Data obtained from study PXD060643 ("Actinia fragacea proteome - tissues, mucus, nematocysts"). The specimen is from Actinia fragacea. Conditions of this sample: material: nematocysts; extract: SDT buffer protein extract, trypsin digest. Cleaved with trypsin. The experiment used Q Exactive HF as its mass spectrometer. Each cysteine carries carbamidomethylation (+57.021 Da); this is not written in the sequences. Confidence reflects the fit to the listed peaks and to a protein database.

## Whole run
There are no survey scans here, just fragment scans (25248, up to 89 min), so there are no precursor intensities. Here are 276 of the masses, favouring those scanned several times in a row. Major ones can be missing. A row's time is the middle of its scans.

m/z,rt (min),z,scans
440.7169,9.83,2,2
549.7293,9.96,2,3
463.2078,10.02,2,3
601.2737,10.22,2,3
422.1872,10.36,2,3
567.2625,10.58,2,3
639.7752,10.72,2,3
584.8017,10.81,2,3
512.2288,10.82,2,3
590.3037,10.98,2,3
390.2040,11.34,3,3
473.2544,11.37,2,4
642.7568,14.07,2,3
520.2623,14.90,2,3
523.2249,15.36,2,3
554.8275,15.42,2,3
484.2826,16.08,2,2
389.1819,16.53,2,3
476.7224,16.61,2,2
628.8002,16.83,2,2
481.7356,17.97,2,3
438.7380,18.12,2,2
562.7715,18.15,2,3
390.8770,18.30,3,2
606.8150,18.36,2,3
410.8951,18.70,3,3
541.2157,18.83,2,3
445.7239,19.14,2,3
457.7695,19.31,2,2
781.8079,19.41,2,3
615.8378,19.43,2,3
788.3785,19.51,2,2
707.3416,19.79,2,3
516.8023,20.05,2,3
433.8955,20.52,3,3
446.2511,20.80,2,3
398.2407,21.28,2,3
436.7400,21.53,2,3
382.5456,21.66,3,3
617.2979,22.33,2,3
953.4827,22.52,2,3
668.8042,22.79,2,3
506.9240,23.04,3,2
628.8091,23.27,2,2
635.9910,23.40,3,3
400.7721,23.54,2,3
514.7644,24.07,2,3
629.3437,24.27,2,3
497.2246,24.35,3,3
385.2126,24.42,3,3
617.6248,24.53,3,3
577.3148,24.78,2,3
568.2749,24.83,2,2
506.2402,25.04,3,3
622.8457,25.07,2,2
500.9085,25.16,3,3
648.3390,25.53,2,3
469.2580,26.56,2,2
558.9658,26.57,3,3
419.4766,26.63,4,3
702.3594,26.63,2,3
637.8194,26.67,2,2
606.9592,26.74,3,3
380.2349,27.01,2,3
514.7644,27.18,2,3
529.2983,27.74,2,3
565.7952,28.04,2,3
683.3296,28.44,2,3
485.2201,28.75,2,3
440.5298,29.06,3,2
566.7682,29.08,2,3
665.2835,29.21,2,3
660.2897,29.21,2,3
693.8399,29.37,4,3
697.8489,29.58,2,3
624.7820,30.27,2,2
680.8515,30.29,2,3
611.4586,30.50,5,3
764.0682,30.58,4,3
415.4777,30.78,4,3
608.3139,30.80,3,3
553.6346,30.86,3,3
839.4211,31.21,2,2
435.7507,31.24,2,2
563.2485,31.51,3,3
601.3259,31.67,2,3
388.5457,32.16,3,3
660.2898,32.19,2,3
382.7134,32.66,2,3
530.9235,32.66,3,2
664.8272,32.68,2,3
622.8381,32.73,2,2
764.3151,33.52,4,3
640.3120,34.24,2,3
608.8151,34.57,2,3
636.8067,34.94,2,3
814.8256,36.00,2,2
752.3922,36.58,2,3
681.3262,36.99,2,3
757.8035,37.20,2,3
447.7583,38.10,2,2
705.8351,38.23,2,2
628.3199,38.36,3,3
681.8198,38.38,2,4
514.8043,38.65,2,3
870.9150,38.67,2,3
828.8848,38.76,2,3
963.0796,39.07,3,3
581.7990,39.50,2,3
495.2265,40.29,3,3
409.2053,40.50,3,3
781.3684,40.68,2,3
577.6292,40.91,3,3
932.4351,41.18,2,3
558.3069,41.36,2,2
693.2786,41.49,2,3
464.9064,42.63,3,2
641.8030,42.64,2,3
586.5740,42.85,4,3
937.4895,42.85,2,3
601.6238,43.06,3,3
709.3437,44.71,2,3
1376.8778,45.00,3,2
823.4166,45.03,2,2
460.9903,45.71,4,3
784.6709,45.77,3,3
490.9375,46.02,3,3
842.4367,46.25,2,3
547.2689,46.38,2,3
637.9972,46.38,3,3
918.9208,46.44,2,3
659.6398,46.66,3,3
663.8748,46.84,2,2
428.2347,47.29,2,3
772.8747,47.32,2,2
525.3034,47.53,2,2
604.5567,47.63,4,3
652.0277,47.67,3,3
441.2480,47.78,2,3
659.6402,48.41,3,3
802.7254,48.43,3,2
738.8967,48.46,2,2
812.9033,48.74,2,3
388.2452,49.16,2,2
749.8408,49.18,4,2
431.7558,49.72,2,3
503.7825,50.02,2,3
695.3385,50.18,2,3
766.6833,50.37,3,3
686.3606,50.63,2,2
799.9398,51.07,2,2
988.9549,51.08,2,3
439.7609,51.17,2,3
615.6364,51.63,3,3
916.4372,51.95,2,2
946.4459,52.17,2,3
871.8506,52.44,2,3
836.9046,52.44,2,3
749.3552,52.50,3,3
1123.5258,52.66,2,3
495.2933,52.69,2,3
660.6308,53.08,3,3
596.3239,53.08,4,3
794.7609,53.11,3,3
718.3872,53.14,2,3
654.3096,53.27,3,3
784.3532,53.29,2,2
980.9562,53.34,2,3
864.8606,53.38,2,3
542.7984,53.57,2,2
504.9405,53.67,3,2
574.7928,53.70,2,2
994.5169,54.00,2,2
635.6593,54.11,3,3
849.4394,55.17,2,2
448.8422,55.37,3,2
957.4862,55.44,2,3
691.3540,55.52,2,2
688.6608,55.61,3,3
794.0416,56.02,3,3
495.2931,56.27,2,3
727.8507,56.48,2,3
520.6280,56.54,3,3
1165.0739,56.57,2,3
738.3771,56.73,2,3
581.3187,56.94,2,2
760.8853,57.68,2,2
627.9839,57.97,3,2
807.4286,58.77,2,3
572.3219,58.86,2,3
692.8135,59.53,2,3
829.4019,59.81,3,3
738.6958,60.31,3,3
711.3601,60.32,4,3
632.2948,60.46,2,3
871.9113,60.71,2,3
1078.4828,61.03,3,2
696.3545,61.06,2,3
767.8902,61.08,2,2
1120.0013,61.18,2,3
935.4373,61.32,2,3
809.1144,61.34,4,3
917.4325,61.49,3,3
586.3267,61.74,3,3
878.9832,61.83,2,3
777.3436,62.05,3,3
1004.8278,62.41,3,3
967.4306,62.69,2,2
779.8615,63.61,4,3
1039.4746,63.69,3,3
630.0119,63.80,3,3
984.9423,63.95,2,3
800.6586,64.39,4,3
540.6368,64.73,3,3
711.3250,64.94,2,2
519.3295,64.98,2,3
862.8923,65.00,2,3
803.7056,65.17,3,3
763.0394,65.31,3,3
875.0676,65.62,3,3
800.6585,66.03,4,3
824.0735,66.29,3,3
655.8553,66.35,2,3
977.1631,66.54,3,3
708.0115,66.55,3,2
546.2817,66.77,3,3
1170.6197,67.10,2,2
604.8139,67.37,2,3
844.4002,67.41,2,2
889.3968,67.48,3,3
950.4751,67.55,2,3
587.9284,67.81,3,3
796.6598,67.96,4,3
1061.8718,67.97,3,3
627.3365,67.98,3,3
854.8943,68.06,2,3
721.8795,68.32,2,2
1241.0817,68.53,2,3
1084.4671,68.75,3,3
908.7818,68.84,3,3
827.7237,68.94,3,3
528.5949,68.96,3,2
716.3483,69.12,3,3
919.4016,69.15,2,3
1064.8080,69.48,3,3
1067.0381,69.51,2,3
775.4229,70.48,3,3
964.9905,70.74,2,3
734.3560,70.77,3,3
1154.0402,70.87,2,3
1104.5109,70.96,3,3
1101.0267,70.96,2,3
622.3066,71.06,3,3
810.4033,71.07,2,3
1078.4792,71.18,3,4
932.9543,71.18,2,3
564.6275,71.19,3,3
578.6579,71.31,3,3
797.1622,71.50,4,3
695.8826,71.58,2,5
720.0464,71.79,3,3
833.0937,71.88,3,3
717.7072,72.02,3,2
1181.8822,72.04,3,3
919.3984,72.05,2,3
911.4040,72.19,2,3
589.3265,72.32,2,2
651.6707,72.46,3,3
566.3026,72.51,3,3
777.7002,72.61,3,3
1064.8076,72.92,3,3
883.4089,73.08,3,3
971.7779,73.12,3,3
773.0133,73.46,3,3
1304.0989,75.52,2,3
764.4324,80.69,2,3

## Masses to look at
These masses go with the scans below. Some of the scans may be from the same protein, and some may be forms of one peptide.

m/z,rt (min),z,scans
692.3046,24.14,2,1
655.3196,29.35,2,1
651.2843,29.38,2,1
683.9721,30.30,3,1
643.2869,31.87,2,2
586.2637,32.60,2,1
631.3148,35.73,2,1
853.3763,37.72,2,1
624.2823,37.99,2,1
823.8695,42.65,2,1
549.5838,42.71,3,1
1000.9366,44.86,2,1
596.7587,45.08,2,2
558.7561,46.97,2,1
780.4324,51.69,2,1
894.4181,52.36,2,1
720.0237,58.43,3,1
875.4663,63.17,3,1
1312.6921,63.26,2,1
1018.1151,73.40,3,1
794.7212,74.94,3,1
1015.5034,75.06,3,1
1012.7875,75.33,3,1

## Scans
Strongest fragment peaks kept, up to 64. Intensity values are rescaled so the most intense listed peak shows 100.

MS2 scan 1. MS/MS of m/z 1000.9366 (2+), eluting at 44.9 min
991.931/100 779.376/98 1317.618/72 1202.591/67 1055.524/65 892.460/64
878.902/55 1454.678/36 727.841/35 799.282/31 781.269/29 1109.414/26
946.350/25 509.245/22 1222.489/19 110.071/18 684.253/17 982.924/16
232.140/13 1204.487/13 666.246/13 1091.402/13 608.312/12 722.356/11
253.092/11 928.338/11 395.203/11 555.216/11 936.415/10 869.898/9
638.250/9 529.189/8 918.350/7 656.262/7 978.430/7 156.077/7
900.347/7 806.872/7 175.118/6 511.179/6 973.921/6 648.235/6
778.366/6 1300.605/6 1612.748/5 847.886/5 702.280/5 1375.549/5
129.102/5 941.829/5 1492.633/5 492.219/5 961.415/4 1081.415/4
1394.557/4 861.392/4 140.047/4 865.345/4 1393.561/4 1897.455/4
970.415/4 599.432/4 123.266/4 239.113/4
Top candidate: EDGSGTHDFYIGNVNYGR - 99%
Peak annotations: imm H (110.071); y1+ (175.118); y2+ (232.140); int TH (239.113); int HD (253.092); y3+ (395.203); y4-NH3+ (492.219); y4+ (509.245); b6-H2O+ (529.189); b10++ (555.216); y5+ (608.312); a7+ (656.262); b7-H2O+ (666.246); b7+ (684.253); y6+ (722.356); y12++ (727.841); y13++ (778.366); y7+ (779.376); b8-H2O+ (781.269); b8+ (799.282); y14++ (806.872); y16-H2O++ (869.898); y16++ (878.902); y8+ (892.460); a9+ (918.350); b9-H2O+ (928.338); y17++ (936.415); b9+ (946.350); p-H2O++ (991.931); y9+ (1055.524); a10+ (1081.415); b10-H2O+ (1091.402); b10+ (1109.414); y10+ (1202.591); b11-H2O+ (1204.487); b11+ (1222.489); y11+ (1317.618); b13-H2O+ (1375.549); b13+ (1393.561); b13+ 13C (1394.557); y12+ (1454.678); b14+ (1492.633); y14+ (1612.748)

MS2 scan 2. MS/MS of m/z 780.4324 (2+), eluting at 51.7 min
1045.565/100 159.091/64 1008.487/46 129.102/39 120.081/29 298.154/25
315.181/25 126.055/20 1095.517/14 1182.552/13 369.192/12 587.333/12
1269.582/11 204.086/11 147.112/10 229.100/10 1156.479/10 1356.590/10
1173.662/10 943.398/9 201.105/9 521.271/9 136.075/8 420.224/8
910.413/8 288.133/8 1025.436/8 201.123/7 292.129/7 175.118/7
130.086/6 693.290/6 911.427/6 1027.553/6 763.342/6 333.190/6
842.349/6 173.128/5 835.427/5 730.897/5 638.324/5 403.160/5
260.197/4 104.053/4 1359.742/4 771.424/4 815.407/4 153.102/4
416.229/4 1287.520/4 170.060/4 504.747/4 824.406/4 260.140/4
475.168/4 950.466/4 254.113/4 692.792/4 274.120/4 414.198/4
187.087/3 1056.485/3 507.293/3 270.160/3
Top candidate: VTWKPLNTVTSWK - 99%
Peak annotations: y1-H2O+ (129.102); y1-NH3+ (130.086); y1+ (147.112); imm W (159.091); a2+ (173.128); b2+ (201.123); y2-H2O+ (315.181); y2+ (333.190); b3-H2O+ (369.192); int TWK (416.229); y3+ (420.224); y4+ (521.271); y10++ (587.333); y12++ (730.897); p-H2O++ (771.424); y7+ (835.427); y9-H2O+ (1027.553); y9+ (1045.565); y10+ (1173.662); y11+ (1359.742)

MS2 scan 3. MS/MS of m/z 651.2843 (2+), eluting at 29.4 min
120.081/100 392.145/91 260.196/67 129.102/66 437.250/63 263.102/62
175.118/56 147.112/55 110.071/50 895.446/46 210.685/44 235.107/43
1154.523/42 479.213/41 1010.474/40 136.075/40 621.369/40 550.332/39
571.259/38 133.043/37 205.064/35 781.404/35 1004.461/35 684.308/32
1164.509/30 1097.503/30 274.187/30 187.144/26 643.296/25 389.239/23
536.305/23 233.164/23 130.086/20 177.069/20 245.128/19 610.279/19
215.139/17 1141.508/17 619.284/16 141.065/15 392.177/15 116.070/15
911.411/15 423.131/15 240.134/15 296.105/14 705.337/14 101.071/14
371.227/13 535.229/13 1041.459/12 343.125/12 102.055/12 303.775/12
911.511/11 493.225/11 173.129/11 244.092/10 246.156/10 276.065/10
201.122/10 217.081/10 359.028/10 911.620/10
Top candidate: M[Oxidation]GSDNCALYVR - 99%
Peak annotations: imm C(cam) (133.043); imm Y (136.075); b2-CH4SO+ (141.065); y1+ (175.118); a2+ (177.069); b2+ (205.064); y2+ (274.187); b4-CH4SO+ (343.125); y3+ (437.250); y4+ (550.332); p-CH4SO++ (619.284); y5+ (621.369); y6+ (781.404); y7+ (895.446); y8+ (1010.474); y9+ (1097.503); y10+ (1154.523)

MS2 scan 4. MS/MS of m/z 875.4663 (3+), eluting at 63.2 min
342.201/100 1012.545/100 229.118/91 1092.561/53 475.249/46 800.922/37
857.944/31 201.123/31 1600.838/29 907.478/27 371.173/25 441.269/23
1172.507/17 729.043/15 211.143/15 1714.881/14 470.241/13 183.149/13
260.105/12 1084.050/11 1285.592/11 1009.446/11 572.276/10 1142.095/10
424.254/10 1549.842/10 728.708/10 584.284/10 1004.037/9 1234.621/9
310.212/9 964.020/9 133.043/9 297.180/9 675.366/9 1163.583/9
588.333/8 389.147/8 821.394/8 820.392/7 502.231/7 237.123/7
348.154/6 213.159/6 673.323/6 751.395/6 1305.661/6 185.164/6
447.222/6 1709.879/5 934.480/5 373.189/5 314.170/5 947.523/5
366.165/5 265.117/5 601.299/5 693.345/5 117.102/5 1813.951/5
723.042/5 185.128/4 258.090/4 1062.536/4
Top candidate: DLLVCPIVNPGQTNRPVYLPSGSK - 99%
Peak annotations: imm C(cam) (133.043); int PI-CO (183.149); int LV-CO (185.164); a2+ (201.123); int PI (211.143); int LV (213.159); b2+ (229.118); int CP (258.090); int VC (260.105); int PIV (310.212); b3+ (342.201); int CPI (371.173); int LVC (373.189); int PIVN (424.254); b4+ (441.269); int LVCP (470.241); y5+ (475.249); y6+ (588.333); b5+ (601.299); y7+ (751.395); y15++ (800.922); y16++ (857.944); y17++ (907.478); y9+ (947.523); y18++ (964.020); y19-NH3++ (1004.037); y19++ (1012.545); y20-NH3++ (1084.050); y20++ (1092.561); y21++ (1142.095); y15+ (1600.838); y16+ (1714.881); y17+ (1813.951)
Likely also present: ALEMAATQLFTPAGGDR (2+, m/z 874.93): b2+ (185.128); b3+ (314.170); y6+ (572.276); y7+ (673.323); y8+ (820.392)

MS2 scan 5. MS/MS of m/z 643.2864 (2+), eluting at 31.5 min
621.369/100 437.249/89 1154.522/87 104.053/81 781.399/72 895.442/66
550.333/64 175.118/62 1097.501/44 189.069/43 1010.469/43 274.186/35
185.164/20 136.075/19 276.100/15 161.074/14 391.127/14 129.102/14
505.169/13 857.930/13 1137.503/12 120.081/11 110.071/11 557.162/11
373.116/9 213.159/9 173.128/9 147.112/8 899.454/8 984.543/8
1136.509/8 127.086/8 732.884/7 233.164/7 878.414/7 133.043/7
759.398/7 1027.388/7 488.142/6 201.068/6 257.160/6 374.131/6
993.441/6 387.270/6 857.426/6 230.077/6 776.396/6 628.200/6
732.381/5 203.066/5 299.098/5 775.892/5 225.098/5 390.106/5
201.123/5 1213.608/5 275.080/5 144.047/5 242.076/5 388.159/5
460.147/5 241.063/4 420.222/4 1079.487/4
Compared with scan 3, the neutral mass is about 16.00 Da lighter. The peaks in common include that scan's y3+, y4+, y5+, y6+, y7+, y8+, y9+ and y10+. Moved by the same mass: that scan's b2+ to 189.069.
Top candidate: MGSDNCALYVR - 99%
Peak annotations: imm M (104.053); imm C(cam) (133.043); imm Y (136.075); a2+ (161.074); y1+ (175.118); b2+ (189.069); int SD (203.066); int DN (230.077); y2-NH3+ (257.160); y2+ (274.186); int NC (275.080); b3+ (276.100); b4-H2O+ (373.116); int GSDN (374.131); int DNC (390.106); b4+ (391.127); y3-NH3+ (420.222); y3+ (437.249); b5-NH3+ (488.142); b5+ (505.169); y4+ (550.333); y5+ (621.369); y6+ (781.399); y7-NH3+ (878.414); y7+ (895.442); y8-NH3+ (993.441); y8+ (1010.469); y9-H2O+ (1079.487); y9+ (1097.501); y10-H2O+ (1136.509); y10-NH3+ (1137.503); y10+ (1154.522)

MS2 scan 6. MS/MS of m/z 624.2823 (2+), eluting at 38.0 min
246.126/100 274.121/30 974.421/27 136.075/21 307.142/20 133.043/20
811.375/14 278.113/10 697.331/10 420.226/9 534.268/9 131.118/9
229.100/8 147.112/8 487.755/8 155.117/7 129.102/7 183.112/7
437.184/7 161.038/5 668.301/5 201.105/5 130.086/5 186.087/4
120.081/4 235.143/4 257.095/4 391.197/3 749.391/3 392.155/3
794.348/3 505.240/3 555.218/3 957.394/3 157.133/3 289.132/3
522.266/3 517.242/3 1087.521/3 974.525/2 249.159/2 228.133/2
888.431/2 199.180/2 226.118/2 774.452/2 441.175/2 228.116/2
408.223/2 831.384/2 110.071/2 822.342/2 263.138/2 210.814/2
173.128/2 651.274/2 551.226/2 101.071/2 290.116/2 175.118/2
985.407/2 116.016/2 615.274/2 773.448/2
Top candidate: CLYNYNLCK - 99%
Peak annotations: y1-H2O+ (129.102); y1-NH3+ (130.086); a1+ (133.043); imm Y (136.075); y1+ (147.112); int NL (228.133); a2+ (246.126); b2+ (274.121); int YN (278.113); y2-H2O+ (289.132); y2-NH3+ (290.116); y2+ (307.142); int LYN (391.197); int NYN (392.155); y3+ (420.226); b3+ (437.184); int YNY (441.175); int NYNL (505.240); y4-NH3+ (517.242); y4+ (534.268); b4+ (551.226); int YNYN (555.218); p-H2O++ (615.274); y5+ (697.331); y6-NH3+ (794.348); y6+ (811.375); y8+ (1087.521)

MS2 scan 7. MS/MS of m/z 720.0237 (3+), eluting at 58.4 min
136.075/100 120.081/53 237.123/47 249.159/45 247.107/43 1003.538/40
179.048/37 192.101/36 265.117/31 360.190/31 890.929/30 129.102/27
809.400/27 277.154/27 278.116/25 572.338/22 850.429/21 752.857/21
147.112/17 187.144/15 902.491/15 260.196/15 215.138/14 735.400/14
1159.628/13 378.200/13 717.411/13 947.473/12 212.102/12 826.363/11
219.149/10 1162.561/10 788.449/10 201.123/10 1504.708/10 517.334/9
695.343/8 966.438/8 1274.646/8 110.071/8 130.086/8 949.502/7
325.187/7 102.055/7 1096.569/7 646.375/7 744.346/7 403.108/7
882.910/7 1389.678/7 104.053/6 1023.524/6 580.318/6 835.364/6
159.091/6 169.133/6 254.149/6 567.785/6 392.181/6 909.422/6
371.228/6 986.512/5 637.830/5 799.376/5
Top candidate: YTLYLDDDGVTNAAEKELK - 99%
Peak annotations: imm E (102.055); y1-H2O+ (129.102); y1-NH3+ (130.086); imm Y (136.075); y1+ (147.112); int TL-CO (187.144); int VT (201.123); int TL (215.138); a2+ (237.123); b2-H2O+ (247.107); int LY-CO (249.159); y2+ (260.196); b2+ (265.117); int LY (277.154); b3-H2O+ (360.190); y3-H2O+ (371.228); b3+ (378.200); int YLD (392.181); int DDDG (403.108); y4+ (517.334); y11++ (580.318); y12++ (637.830); y5+ (646.375); y13++ (695.343); y6+ (717.411); y14-NH3++ (744.346); y14++ (752.857); y7+ (788.449); y15++ (809.400); y16++ (890.929); y8+ (902.491); y17++ (947.473); y9-NH3+ (986.512); y9+ (1003.538); y11+ (1159.628); y12+ (1274.646); y13+ (1389.678); y14+ (1504.708)

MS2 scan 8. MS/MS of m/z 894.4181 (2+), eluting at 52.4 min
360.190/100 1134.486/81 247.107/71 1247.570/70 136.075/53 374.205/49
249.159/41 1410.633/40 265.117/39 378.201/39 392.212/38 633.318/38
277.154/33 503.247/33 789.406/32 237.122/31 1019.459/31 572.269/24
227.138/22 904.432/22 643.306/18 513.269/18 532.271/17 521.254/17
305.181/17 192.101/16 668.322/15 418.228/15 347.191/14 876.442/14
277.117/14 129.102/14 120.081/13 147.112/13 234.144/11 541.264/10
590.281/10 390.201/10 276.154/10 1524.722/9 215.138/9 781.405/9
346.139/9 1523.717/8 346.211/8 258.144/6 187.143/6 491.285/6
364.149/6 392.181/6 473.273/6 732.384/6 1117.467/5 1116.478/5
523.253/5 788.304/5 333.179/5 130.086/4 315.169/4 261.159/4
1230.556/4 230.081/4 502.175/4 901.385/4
Compared with scan 7, this peptide measures about 370.23 Da lighter. Recurring here: that scan's b2+, b3+ and y1+. Moved by the same mass: scan 7's y5+ to 276.154 (y2+ here), y6+ to 347.191 (y3+ here), y7+ to 418.228 (y4+ here), y8+ to 532.271 (y5+ here), y9+ to 633.318 (y6+ here).
Top candidate: YTLYLDDDGVTNAAEK - 99%
Peak annotations: y1-H2O+ (129.102); y1-NH3+ (130.086); imm Y (136.075); y1+ (147.112); int TL-CO (187.143); int TL (215.138); a2+ (237.122); b2-H2O+ (247.107); int LY-CO (249.159); y2-H2O+ (258.144); b2+ (265.117); y2+ (276.154); int LY (277.154); y3+ (347.191); b3-H2O+ (360.190); b3+ (378.201); int YLD (392.181); y4+ (418.228); int TLYL (491.285); a4+ (513.269); b4-H2O+ (523.253); y5+ (532.271); b4+ (541.264); y6+ (633.318); y7+ (732.384); y8+ (789.406); y9+ (904.432); y10+ (1019.459); y11-H2O+ (1116.478); y11-NH3+ (1117.467); y11+ (1134.486); y12+ (1247.570); y13+ (1410.633); y14+ (1523.717); y14+ 13C (1524.722)

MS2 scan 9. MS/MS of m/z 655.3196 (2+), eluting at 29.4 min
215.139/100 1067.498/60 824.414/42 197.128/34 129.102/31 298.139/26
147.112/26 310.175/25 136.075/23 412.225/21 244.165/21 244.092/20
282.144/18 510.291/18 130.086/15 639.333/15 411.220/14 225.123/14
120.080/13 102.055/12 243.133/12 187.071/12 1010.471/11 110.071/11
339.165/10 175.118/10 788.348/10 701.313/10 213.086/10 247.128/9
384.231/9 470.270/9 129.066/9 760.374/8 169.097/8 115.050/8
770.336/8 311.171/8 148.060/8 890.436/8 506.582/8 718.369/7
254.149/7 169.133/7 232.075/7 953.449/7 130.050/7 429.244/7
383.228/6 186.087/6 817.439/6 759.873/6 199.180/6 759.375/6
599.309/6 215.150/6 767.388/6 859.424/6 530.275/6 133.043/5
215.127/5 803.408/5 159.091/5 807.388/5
Top candidate: EIGGEGQESLYK - 99%
Peak annotations: a1+ (102.055); int GG (115.050); y1-H2O+ (129.102); y1-NH3+ (130.086); imm Y (136.075); y1+ (147.112); int GQ (186.087); int GE (187.071); a2+ (215.139); b2-H2O+ (225.123); b2+ (243.133); int GGE (244.092); b3-H2O+ (282.144); y2+ (310.175); b4-H2O+ (339.165); y4+ (510.291); y5+ (639.333); y6+ (767.388); y7-NH3+ (807.388); y7+ (824.414); y8+ (953.449); y9+ (1010.471); y10+ (1067.498)

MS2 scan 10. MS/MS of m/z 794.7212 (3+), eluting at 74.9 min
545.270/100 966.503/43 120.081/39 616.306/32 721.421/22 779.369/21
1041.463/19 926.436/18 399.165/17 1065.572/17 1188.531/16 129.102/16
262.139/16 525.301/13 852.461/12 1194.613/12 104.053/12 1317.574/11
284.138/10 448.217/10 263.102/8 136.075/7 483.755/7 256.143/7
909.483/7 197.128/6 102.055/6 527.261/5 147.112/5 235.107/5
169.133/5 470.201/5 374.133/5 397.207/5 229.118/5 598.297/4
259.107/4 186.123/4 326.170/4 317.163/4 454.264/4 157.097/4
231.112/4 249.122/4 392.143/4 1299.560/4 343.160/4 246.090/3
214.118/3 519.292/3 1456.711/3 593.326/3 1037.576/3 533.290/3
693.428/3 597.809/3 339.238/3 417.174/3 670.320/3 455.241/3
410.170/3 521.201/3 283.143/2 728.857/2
Top candidate: KPLDAPVMGGVEFDFYAPWDK - 99%
Peak annotations: imm E (102.055); imm M (104.053); imm F (120.081); y1-H2O+ (129.102); imm Y (136.075); y1+ (147.112); int GV (157.097); int PV-CO (169.133); int PV (197.128); int GGV (214.118); int LD (229.118); int YA (235.107); int MGG (246.090); int PW-CO (256.143); y2+ (262.139); int FD (263.102); int PW (284.138); int PLD (326.170); b3+ (339.238); int GGVE (343.160); int EFD-H2O (374.133); int EFD (392.143); int PLDA (397.207); int PWD (399.165); int FDF (410.170); y3+ (448.217); b4+ (454.264); b9++ (455.241); int APWD (470.201); b10++ (483.755); b5+ (525.301); y4-H2O+ (527.261); b11++ (533.290); y4+ (545.270); int PLDAPV (593.326); b12++ (597.809); y5-H2O+ (598.297); y5+ (616.306); a7+ (693.428); b7+ (721.421); b14++ (728.857); y6+ (779.369); b8+ (852.461); b9+ (909.483); y7+ (926.436); b10+ (966.503); a11+ (1037.576); y8+ (1041.463); b11+ (1065.572); y9+ (1188.531); b12+ (1194.613); y10-H2O+ (1299.560); y10+ (1317.574); b14+ (1456.711)

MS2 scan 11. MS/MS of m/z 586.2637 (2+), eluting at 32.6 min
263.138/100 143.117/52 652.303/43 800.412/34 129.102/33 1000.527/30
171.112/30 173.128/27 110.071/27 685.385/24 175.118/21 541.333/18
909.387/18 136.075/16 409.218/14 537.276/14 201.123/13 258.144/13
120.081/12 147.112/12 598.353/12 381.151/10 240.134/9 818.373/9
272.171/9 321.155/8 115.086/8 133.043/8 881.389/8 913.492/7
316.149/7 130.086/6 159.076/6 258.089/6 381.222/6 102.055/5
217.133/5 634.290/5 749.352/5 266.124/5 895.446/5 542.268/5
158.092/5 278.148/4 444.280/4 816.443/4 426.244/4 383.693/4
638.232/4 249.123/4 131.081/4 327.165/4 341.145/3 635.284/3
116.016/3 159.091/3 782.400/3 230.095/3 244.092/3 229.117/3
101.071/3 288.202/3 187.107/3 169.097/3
Top candidate: ASIHQDPCPF - 99%
Peak annotations: imm Q (101.071); imm H (110.071); imm F (120.081); a2+ (131.081); imm C(cam) (133.043); b2+ (159.076); y2+ (263.138); int QDP (341.145); int HQD (381.151); a4+ (381.222); b4+ (409.218); b5+ (537.276); b6-H2O+ (634.290); b6+ (652.303); b7+ (749.352); a8+ (881.389); b8+ (909.387)

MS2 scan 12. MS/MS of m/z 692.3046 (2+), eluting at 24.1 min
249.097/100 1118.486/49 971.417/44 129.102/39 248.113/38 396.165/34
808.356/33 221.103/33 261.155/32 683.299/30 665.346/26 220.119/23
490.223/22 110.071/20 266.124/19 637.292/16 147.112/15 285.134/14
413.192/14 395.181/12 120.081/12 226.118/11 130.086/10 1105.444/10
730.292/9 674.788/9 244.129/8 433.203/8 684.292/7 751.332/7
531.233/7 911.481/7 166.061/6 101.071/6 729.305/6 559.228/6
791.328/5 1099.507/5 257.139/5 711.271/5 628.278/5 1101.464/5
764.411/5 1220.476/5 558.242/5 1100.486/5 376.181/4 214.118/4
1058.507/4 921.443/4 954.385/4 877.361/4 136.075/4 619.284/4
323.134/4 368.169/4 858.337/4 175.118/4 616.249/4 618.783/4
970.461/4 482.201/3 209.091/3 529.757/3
Top candidate: QHFYGNFGGDNK - 99%
Peak annotations: a1+ (101.071); imm H (110.071); imm F (120.081); y1-H2O+ (129.102); y1-NH3+ (130.086); imm Y (136.075); y1+ (147.112); y2-NH3+ (244.129); b2-H2O+ (248.113); b2-NH3+ (249.097); int HF-CO (257.139); y2+ (261.155); b2+ (266.124); int HF (285.134); y3+ (376.181); b3-H2O+ (395.181); b3-NH3+ (396.165); b3+ (413.192); y4+ (433.203); int FYGN (482.201); y5+ (490.223); b4-H2O+ (558.242); b4-NH3+ (559.228); b5-NH3+ (616.249); y6-H2O+ (619.284); y11++ (628.278); y6+ (637.292); p-H2O++ (683.299); b6-H2O+ (729.305); b6-NH3+ (730.292); y7+ (751.332); y8-NH3+ (791.328); y8+ (808.356); b7-NH3+ (877.361); y9-NH3+ (954.385); y9+ (971.417); y10-H2O+ (1100.486); y10-NH3+ (1101.464); b10-H2O+ (1105.444); y10+ (1118.486); b11-NH3+ (1220.476)

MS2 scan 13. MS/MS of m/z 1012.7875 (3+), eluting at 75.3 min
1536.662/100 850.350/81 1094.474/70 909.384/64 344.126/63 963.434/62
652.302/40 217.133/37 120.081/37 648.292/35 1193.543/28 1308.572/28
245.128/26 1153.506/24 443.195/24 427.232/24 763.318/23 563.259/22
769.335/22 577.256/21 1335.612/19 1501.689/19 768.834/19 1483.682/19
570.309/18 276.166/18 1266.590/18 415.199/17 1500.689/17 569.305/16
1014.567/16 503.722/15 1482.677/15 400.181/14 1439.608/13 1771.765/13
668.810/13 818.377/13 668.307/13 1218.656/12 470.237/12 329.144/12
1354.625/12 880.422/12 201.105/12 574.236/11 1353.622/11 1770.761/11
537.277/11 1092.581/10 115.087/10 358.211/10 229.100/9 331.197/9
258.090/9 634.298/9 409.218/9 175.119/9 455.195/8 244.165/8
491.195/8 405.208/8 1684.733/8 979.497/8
Against scan 11, this peptide measures about 1864.83 Da heavier. Recurring here: that scan's b4+, b5+, b6+ and b8+.
Top candidate: ASIHQDPCPFLSFPMDVMLSDNEETR - 99%
Peak annotations: imm F (120.081); y1+ (175.119); int PM-CO (201.105); int PF-CO (217.133); int PM (229.100); a3+ (244.165); int PF (245.128); int PC (258.090); y2+ (276.166); int PMD (344.126); int PFL (358.211); y3+ (405.208); b4+ (409.218); int PMDV (443.195); b8++ (455.195); int FPMD (491.195); b9++ (503.722); b5+ (537.277); int PMDVM (574.236); b10++ (577.256); b6-H2O+ (634.298); y5+ (648.292); b6+ (652.302); b12-H2O++ (668.307); b12-H2O++ 13C (668.810); y6+ (763.318); y13++ (768.834); y13++ 13C (769.335); y7+ (850.350); b8+ (909.384); y8+ (963.434); y9+ (1094.474); b10+ (1153.506); y10+ (1193.543); b11+ (1266.590); y11+ (1308.572); b12-H2O+ (1335.612); b12+ (1353.622); b12+ 13C (1354.625); y12+ (1439.608); b13-H2O+ (1482.677); b13-H2O+ 13C (1483.682); b13+ (1500.689); b13+ 13C (1501.689); y13+ (1536.662); y15+ (1770.761); y15+ 13C (1771.765)

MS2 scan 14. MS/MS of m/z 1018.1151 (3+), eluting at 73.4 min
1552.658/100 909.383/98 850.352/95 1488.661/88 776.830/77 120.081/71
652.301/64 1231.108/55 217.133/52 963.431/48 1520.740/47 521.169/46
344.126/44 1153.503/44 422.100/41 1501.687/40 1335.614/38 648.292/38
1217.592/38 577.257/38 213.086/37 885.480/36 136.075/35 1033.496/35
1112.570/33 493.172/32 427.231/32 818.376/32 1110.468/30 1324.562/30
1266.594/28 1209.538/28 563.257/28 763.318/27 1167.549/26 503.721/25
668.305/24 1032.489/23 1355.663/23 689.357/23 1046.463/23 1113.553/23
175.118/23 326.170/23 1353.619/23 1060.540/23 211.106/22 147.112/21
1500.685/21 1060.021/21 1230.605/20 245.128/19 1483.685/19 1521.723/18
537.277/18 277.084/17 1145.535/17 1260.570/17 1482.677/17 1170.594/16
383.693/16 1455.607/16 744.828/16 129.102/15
Against scan 13, this peptide measures about 15.98 Da heavier. Shared peaks include scan 13's b11+, b12+, b13+, y1+, y5+, y6+, y7+ and y8+. Shifted by that mass: that scan's y9+ to 1110.468, y10+ to 1209.538, y11+ to 1324.562, y12+ to 1455.607, y13+ to 1552.658.
Top candidate: ASIHQDPCPFLSFPMDVM[Oxidation]LSDNEETR - 90%
Peak annotations: imm F (120.081); y1+ (175.118); int DP (213.086); int PF-CO (217.133); int PF (245.128); int PMD (344.126); int MDVM[Oxidation] (493.172); b9++ (503.721); b5+ (537.277); b10++ (577.257); y5+ (648.292); b6+ (652.301); b12-H2O++ (668.305); y13-CH4SO++ (744.828); y6+ (763.318); y13++ (776.830); y7+ (850.352); b8+ (909.383); y8+ (963.431); y9-CH4SO+ (1046.463); y9+ (1110.468); y10-CH4SO+ (1145.535); b10+ (1153.503); y10+ (1209.538); y11-CH4SO+ (1260.570); b11+ (1266.594); y11+ (1324.562); b12-H2O+ (1335.614); b12+ (1353.619); y12+ (1455.607); b13-H2O+ (1482.677); b13-H2O+ 13C (1483.685); y13-CH4SO+ (1488.661); b13+ (1500.685); y13+ (1552.658)

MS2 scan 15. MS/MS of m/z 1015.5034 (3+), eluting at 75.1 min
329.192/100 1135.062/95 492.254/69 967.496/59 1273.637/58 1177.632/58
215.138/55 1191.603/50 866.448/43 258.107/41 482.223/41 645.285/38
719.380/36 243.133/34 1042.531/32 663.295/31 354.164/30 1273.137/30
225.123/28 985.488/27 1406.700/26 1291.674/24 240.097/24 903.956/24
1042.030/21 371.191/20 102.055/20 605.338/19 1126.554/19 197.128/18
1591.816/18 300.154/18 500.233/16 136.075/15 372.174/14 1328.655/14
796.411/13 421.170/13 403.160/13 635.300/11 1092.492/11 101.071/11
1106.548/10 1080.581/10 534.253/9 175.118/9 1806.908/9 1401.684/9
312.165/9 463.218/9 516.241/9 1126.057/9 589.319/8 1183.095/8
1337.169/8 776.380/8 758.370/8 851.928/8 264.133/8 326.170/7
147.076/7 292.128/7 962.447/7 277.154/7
Top candidate: ELEQYIGELYSQGKDNPLTFNIYPGR - 99%
Peak annotations: imm Q (101.071); a1+ (102.055); imm Y (136.075); y1+ (175.118); a2+ (215.138); b2-H2O+ (225.123); int EQ-H2O (240.097); b2+ (243.133); int EQ (258.107); int QY-CO (264.133); int YI (277.154); int QY (292.128); int IGE (300.154); y3-NH3+ (312.165); y3+ (329.192); b3-H2O+ (354.164); int LEQ (371.191); b3+ (372.174); int EQY-H2O (403.160); int EQY (421.170); int YIGE (463.218); b4-H2O+ (482.223); y4+ (492.254); b4+ (500.233); int LEQY (534.253); y10++ (589.319); y5+ (605.338); a5+ (635.300); b5-H2O+ (645.285); b5+ (663.295); y6+ (719.380); b6-H2O+ (758.370); b6+ (776.380); y14++ (796.411); y15-NH3++ (851.928); y7+ (866.448); y16++ (903.956); b8+ (962.447); y8+ (967.496); y17++ (985.488); y18++ (1042.030); y18++ 13C (1042.531); y9+ (1080.581); y19++ (1106.548); y20-H2O++ (1126.057); y20-NH3++ (1126.554); y20++ (1135.062); y10+ (1177.632); y21-NH3++ (1183.095); y21++ (1191.603); y22++ (1273.137); y22++ 13C (1273.637); y11+ (1291.674); y23-NH3++ (1328.655); y23++ (1337.169); y24++ (1401.684); y12+ (1406.700); y14+ (1591.816); y16+ (1806.908)

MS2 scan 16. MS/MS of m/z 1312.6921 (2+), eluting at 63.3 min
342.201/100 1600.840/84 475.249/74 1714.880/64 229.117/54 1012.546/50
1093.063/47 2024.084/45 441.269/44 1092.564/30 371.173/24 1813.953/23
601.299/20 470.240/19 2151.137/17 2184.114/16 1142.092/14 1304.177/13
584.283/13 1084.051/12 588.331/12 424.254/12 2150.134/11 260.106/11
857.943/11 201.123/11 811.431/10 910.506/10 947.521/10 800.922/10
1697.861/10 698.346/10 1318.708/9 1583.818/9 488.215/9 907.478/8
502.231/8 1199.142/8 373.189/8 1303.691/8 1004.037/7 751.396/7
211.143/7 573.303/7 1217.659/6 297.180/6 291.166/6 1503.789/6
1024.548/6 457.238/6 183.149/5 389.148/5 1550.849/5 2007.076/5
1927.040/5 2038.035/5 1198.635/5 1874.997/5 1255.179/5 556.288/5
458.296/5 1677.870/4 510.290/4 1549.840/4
Same neutral mass as scan 4, at another charge and at about the same time. The peaks in common include scan 4's y15++, y16+, y16++, y17+, y17++, y19++, y20++ and y21++.
Top candidate: DLLVCPIVNPGQTNRPVYLPSGSK - 99%
Peak annotations: int PI-CO (183.149); a2+ (201.123); int PI (211.143); b2+ (229.117); int VC (260.106); y3+ (291.166); b3+ (342.201); int CPI (371.173); int LVC (373.189); int PIVN (424.254); b4+ (441.269); y5-H2O+ (457.238); int LVCP (470.240); y5+ (475.249); a5+ (573.303); y6+ (588.331); b5+ (601.299); b6+ (698.346); y7+ (751.396); y15++ (800.922); b7+ (811.431); y16++ (857.943); y17++ (907.478); b8+ (910.506); y9+ (947.521); y19-NH3++ (1004.037); y19++ (1012.546); b9+ (1024.548); y20-NH3++ (1084.051); y20++ (1092.564); y20++ 13C (1093.063); y21++ (1142.092); y22++ (1198.635); y22++ 13C (1199.142); y11+ (1217.659); y23++ (1255.179); p-H2O++ (1303.691); p-NH3++ (1304.177); y12+ (1318.708); y14+ (1503.789); y15-NH3+ (1583.818); y15+ (1600.840); b15+ (1677.870); y16-NH3+ (1697.861); y16+ (1714.880); y17+ (1813.953); y18+ (1927.040); y19-NH3+ (2007.076); y19+ (2024.084); b19+ (2150.134); b19+ 13C (2151.137); y20+ (2184.114)

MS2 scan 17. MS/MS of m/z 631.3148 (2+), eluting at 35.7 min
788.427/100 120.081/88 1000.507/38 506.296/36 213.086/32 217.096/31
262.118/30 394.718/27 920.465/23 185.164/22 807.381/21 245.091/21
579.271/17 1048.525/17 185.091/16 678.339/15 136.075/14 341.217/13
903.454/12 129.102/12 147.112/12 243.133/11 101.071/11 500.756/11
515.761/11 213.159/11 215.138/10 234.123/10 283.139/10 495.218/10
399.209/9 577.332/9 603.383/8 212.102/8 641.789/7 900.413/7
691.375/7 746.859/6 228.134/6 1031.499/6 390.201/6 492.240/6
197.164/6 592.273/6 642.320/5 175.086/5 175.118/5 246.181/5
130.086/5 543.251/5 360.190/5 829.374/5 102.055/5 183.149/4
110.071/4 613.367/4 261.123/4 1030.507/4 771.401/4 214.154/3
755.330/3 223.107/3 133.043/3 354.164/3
Top candidate: FNPDPNAPYVK - 99%
Peak annotations: imm F (120.081); y1-H2O+ (129.102); y1-NH3+ (130.086); imm Y (136.075); y1+ (147.112); int PD-CO (185.091); int NP (212.102); int PD (213.086); a2+ (234.123); b2-NH3+ (245.091); y2+ (246.181); int PY (261.123); b2+ (262.118); int PNA (283.139); int PYV (360.190); y7++ (394.718); y9-NH3++ (492.240); int PDPNA (495.218); y9++ (500.756); y4+ (506.296); int PNAPY (543.251); y5+ (577.332); int PDPNAP (592.273); int PNAPYV (642.320); y6+ (691.375); y7-NH3+ (771.401); y7+ (788.427); y8+ (903.454); y9+ (1000.507)

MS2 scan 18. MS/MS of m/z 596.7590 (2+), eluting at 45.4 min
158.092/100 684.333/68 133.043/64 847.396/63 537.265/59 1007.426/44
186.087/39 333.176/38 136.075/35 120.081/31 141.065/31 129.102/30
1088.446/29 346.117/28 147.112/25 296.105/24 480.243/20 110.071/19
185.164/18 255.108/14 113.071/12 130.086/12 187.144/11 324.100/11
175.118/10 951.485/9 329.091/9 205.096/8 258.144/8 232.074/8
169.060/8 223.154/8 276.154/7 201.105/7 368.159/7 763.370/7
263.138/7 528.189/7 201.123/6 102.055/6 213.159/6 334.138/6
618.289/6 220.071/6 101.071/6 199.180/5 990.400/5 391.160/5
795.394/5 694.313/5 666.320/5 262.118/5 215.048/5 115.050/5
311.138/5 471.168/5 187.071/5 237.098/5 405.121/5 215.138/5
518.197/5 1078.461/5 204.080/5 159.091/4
Top candidate: NACYFGFGEK - 99%
Peak annotations: imm E (102.055); imm F (120.081); y1-H2O+ (129.102); y1-NH3+ (130.086); imm C(cam) (133.043); imm Y (136.075); y1+ (147.112); a2+ (158.092); b2-NH3+ (169.060); b2+ (186.087); int GE (187.071); int AC-CO (204.080); int FG (205.096); int AC (232.074); y2-H2O+ (258.144); int GFG (262.118); y2+ (276.154); int CY-CO (296.105); int YF (311.138); int CY (324.100); b3-NH3+ (329.091); y3+ (333.176); int FGE (334.138); b3+ (346.117); int YFG (368.159); int GFGE (391.160); int CYF (471.168); y4+ (480.243); int CYFG (528.189); y5+ (537.265); y6-H2O+ (666.320); y6+ (684.333); y7+ (847.396); y8-NH3+ (990.400); y8+ (1007.426); y9+ (1078.461)

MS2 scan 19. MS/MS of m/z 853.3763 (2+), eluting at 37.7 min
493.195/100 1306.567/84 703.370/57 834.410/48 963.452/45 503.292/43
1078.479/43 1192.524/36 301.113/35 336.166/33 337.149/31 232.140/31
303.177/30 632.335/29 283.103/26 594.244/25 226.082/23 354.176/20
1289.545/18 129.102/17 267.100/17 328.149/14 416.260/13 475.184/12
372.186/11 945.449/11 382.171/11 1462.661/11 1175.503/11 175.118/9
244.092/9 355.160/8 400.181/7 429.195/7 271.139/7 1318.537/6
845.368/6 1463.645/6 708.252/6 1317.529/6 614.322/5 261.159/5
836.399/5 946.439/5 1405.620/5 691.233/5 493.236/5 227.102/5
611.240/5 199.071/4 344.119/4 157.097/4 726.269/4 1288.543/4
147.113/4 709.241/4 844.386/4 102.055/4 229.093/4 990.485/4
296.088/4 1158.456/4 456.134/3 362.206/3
Top candidate: ENGVNNDEMAESLAGR - 99%
Peak annotations: a1+ (102.055); int GV-CO (129.102); int GV (157.097); y1+ (175.118); b2-H2O+ (226.082); int NN (229.093); y2+ (232.140); b2+ (244.092); int NGV (271.139); b3-H2O+ (283.103); b3+ (301.113); y3+ (303.177); int NND (344.119); a4+ (372.186); b4-H2O+ (382.171); b4+ (400.181); y4+ (416.260); y5+ (503.292); b6-NH3+ (611.240); y6-H2O+ (614.322); y6+ (632.335); y7+ (703.370); b7-NH3+ (726.269); y8+ (834.410); y9-H2O+ (945.449); y9+ (963.452); y10+ (1078.479); y11-NH3+ (1175.503); y11+ (1192.524); y12-H2O+ (1288.543); y12-NH3+ (1289.545); y12+ (1306.567); y13+ (1405.620); y14+ (1462.661)

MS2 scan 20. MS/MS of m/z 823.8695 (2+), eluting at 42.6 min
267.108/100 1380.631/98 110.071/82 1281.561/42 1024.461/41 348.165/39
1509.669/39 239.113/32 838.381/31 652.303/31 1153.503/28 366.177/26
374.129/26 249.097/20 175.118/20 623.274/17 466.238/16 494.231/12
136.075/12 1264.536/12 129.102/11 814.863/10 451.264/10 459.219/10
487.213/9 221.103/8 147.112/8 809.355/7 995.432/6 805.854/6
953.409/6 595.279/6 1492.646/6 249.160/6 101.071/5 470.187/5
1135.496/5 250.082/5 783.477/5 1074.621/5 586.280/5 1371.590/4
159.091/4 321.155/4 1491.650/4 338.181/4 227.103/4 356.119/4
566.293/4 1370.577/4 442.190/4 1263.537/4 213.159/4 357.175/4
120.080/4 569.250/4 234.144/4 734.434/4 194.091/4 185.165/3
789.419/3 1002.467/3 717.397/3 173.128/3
Top candidate: no peptide assigned

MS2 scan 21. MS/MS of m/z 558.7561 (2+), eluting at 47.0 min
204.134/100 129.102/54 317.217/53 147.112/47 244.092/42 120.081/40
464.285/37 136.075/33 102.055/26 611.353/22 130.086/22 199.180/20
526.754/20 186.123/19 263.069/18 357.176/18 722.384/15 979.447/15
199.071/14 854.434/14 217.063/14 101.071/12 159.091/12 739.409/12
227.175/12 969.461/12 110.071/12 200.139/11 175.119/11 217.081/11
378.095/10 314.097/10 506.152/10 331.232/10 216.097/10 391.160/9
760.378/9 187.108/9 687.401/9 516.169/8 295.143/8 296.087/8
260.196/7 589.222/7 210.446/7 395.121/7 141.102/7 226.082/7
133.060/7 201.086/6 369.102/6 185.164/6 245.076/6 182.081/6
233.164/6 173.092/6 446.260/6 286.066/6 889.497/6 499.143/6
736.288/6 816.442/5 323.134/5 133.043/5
Top candidate: M[Oxidation]DDQFFLGK - 99%
Peak annotations: imm Q (101.071); imm F (120.081); y1-H2O+ (129.102); y1-NH3+ (130.086); y1+ (147.112); y2-H2O+ (186.123); y2-NH3+ (187.108); b2-CH4SO+ (199.071); y2+ (204.134); int DQ-CO (216.097); int DQ (244.092); b2+ (263.069); int FF (295.143); b3-CH4SO+ (314.097); y3+ (317.217); b3+ (378.095); int DQF (391.160); y4+ (464.285); b4+ (506.152); p-CH4SO++ (526.754); b5-CH4SO+ (589.222); y5+ (611.353); y6-NH3+ (722.384); b6-CH4SO+ (736.288); y6+ (739.409); y7+ (854.434); y8+ (969.461)

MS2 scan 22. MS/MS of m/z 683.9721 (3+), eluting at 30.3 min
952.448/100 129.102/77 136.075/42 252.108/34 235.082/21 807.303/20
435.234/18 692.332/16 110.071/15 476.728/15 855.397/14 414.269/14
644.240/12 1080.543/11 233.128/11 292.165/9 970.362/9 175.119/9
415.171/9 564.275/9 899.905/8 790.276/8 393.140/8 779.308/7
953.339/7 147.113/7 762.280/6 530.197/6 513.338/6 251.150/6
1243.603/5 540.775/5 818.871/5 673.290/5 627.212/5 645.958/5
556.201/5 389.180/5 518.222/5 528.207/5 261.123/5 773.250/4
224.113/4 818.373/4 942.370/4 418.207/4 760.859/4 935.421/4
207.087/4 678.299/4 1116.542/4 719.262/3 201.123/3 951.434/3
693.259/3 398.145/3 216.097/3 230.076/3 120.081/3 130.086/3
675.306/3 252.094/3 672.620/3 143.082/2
Top candidate: NHYDNYYKPYQEPYR - 99%
Peak annotations: imm H (110.071); imm Y (136.075); y1+ (175.119); a2+ (224.113); int DN (230.076); int PY-CO (233.128); b2-NH3+ (235.082); b2+ (252.108); int PY (261.123); int YK (292.165); int PYQ (389.180); int YDN (393.140); b3-NH3+ (398.145); b3+ (415.171); y3-NH3+ (418.207); y3+ (435.234); y7++ (476.728); int PYQE (518.222); b4+ (530.197); y8++ (540.775); int YDNY (556.201); y4+ (564.275); b5-NH3+ (627.212); b5+ (644.240); y14+++ (645.958); y5-NH3+ (675.306); p-NH3+++ (678.299); y5+ (692.332); y11++ (760.859); a6+ (779.308); b6-NH3+ (790.276); b6+ (807.303); y12++ (818.373); y12++ 13C (818.871); y6+ (855.397); y13++ (899.905); y7-NH3+ (935.421); a7+ (942.370); y7+ (952.448); b7-NH3+ (953.339); b7+ (970.362); y8+ (1080.543); y9+ (1243.603)

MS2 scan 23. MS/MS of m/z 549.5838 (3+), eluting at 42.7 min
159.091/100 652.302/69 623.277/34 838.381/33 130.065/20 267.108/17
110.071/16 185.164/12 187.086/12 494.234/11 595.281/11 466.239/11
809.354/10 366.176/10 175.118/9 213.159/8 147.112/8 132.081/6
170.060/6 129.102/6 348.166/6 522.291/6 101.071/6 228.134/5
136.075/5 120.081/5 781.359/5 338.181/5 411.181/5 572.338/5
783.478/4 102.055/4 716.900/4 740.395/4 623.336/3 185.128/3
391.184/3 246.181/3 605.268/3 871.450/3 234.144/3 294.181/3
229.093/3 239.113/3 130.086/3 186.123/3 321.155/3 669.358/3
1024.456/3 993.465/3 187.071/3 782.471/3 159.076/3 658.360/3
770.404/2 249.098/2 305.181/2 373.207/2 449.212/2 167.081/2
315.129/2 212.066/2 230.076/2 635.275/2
Top candidate: no reliable match

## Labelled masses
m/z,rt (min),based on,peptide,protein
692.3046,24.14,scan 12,QHFYGNFGGDNK,Uncharacterized protein LOC116290231 (A0A6P8HK77)
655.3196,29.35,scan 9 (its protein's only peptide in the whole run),EIGGEGQESLYK,Rab GTPase-activating protein 1-like isoform X1 (A0A6P8I863) (rests on one peptide)
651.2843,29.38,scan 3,M[Oxidation]GSDNCALYVR,Uncharacterized protein LOC116290231 (A0A6P8HK77)
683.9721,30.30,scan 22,NHYDNYYKPYQEPYR,Uncharacterized protein LOC116290231 (A0A6P8HK77)
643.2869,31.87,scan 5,MGSDNCALYVR,Uncharacterized protein LOC116290231 (A0A6P8HK77)
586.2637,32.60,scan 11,ASIHQDPCPF,Uncharacterized protein LOC116290231 (A0A6P8HK77)
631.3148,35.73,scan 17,FNPDPNAPYVK,Uncharacterized protein LOC116290231 (A0A6P8HK77)
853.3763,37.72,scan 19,ENGVNNDEMAESLAGR,Uncharacterized protein LOC116290231 (A0A6P8HK77)
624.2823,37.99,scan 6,CLYNYNLCK,Uncharacterized protein LOC116290231 (A0A6P8HK77)
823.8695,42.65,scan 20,unassigned,-
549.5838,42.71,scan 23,unassigned,-
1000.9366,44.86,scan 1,EDGSGTHDFYIGNVNYGR,Uncharacterized protein LOC116290231 (A0A6P8HK77)
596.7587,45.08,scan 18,NACYFGFGEK,Uncharacterized protein LOC116290231 (A0A6P8HK77)
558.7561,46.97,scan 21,M[Oxidation]DDQFFLGK,Uncharacterized protein LOC116290231 (A0A6P8HK77)
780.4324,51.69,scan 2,VTWKPLNTVTSWK,Uncharacterized protein LOC116290231 (A0A6P8HK77)
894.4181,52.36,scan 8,YTLYLDDDGVTNAAEK,Uncharacterized protein LOC116290231 (A0A6P8HK77)
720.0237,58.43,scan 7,YTLYLDDDGVTNAAEKELK,Uncharacterized protein LOC116290231 (A0A6P8HK77)
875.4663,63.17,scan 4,DLLVCPIVNPGQTNRPVYLPSGSK,Uncharacterized protein LOC116290231 (A0A6P8HK77)
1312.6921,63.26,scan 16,DLLVCPIVNPGQTNRPVYLPSGSK,Uncharacterized protein LOC116290231 (A0A6P8HK77)
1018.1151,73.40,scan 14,ASIHQDPCPFLSFPMDVM[Oxidation]LSDNEETR,Uncharacterized protein LOC116290231 (A0A6P8HK77)
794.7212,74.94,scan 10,KPLDAPVMGGVEFDFYAPWDK,Uncharacterized protein LOC116290231 (A0A6P8HK77)
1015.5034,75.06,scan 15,ELEQYIGELYSQGKDNPLTFNIYPGR,Uncharacterized protein LOC116290231 (A0A6P8HK77)
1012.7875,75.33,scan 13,ASIHQDPCPFLSFPMDVMLSDNEETR,Uncharacterized protein LOC116290231 (A0A6P8HK77)

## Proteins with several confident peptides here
- Scans 1, 2, 3, 4, 5, 6, 7, 8, 10, 11, 12, 13, 14, 15, 16, 17, 18, 19, 21 and 22: 17 peptides of Uncharacterized protein LOC116290231 (LOC116290231, A0A6P8HK77, Actinia tenebrosa). These scans cover residues 17-29, 63-73, 155-164, 177-188, 422-439, 485-510, 529-537, 635-649, 722-754, 763-794, 803-828, 832-850 and 906-921 of its 960 residues.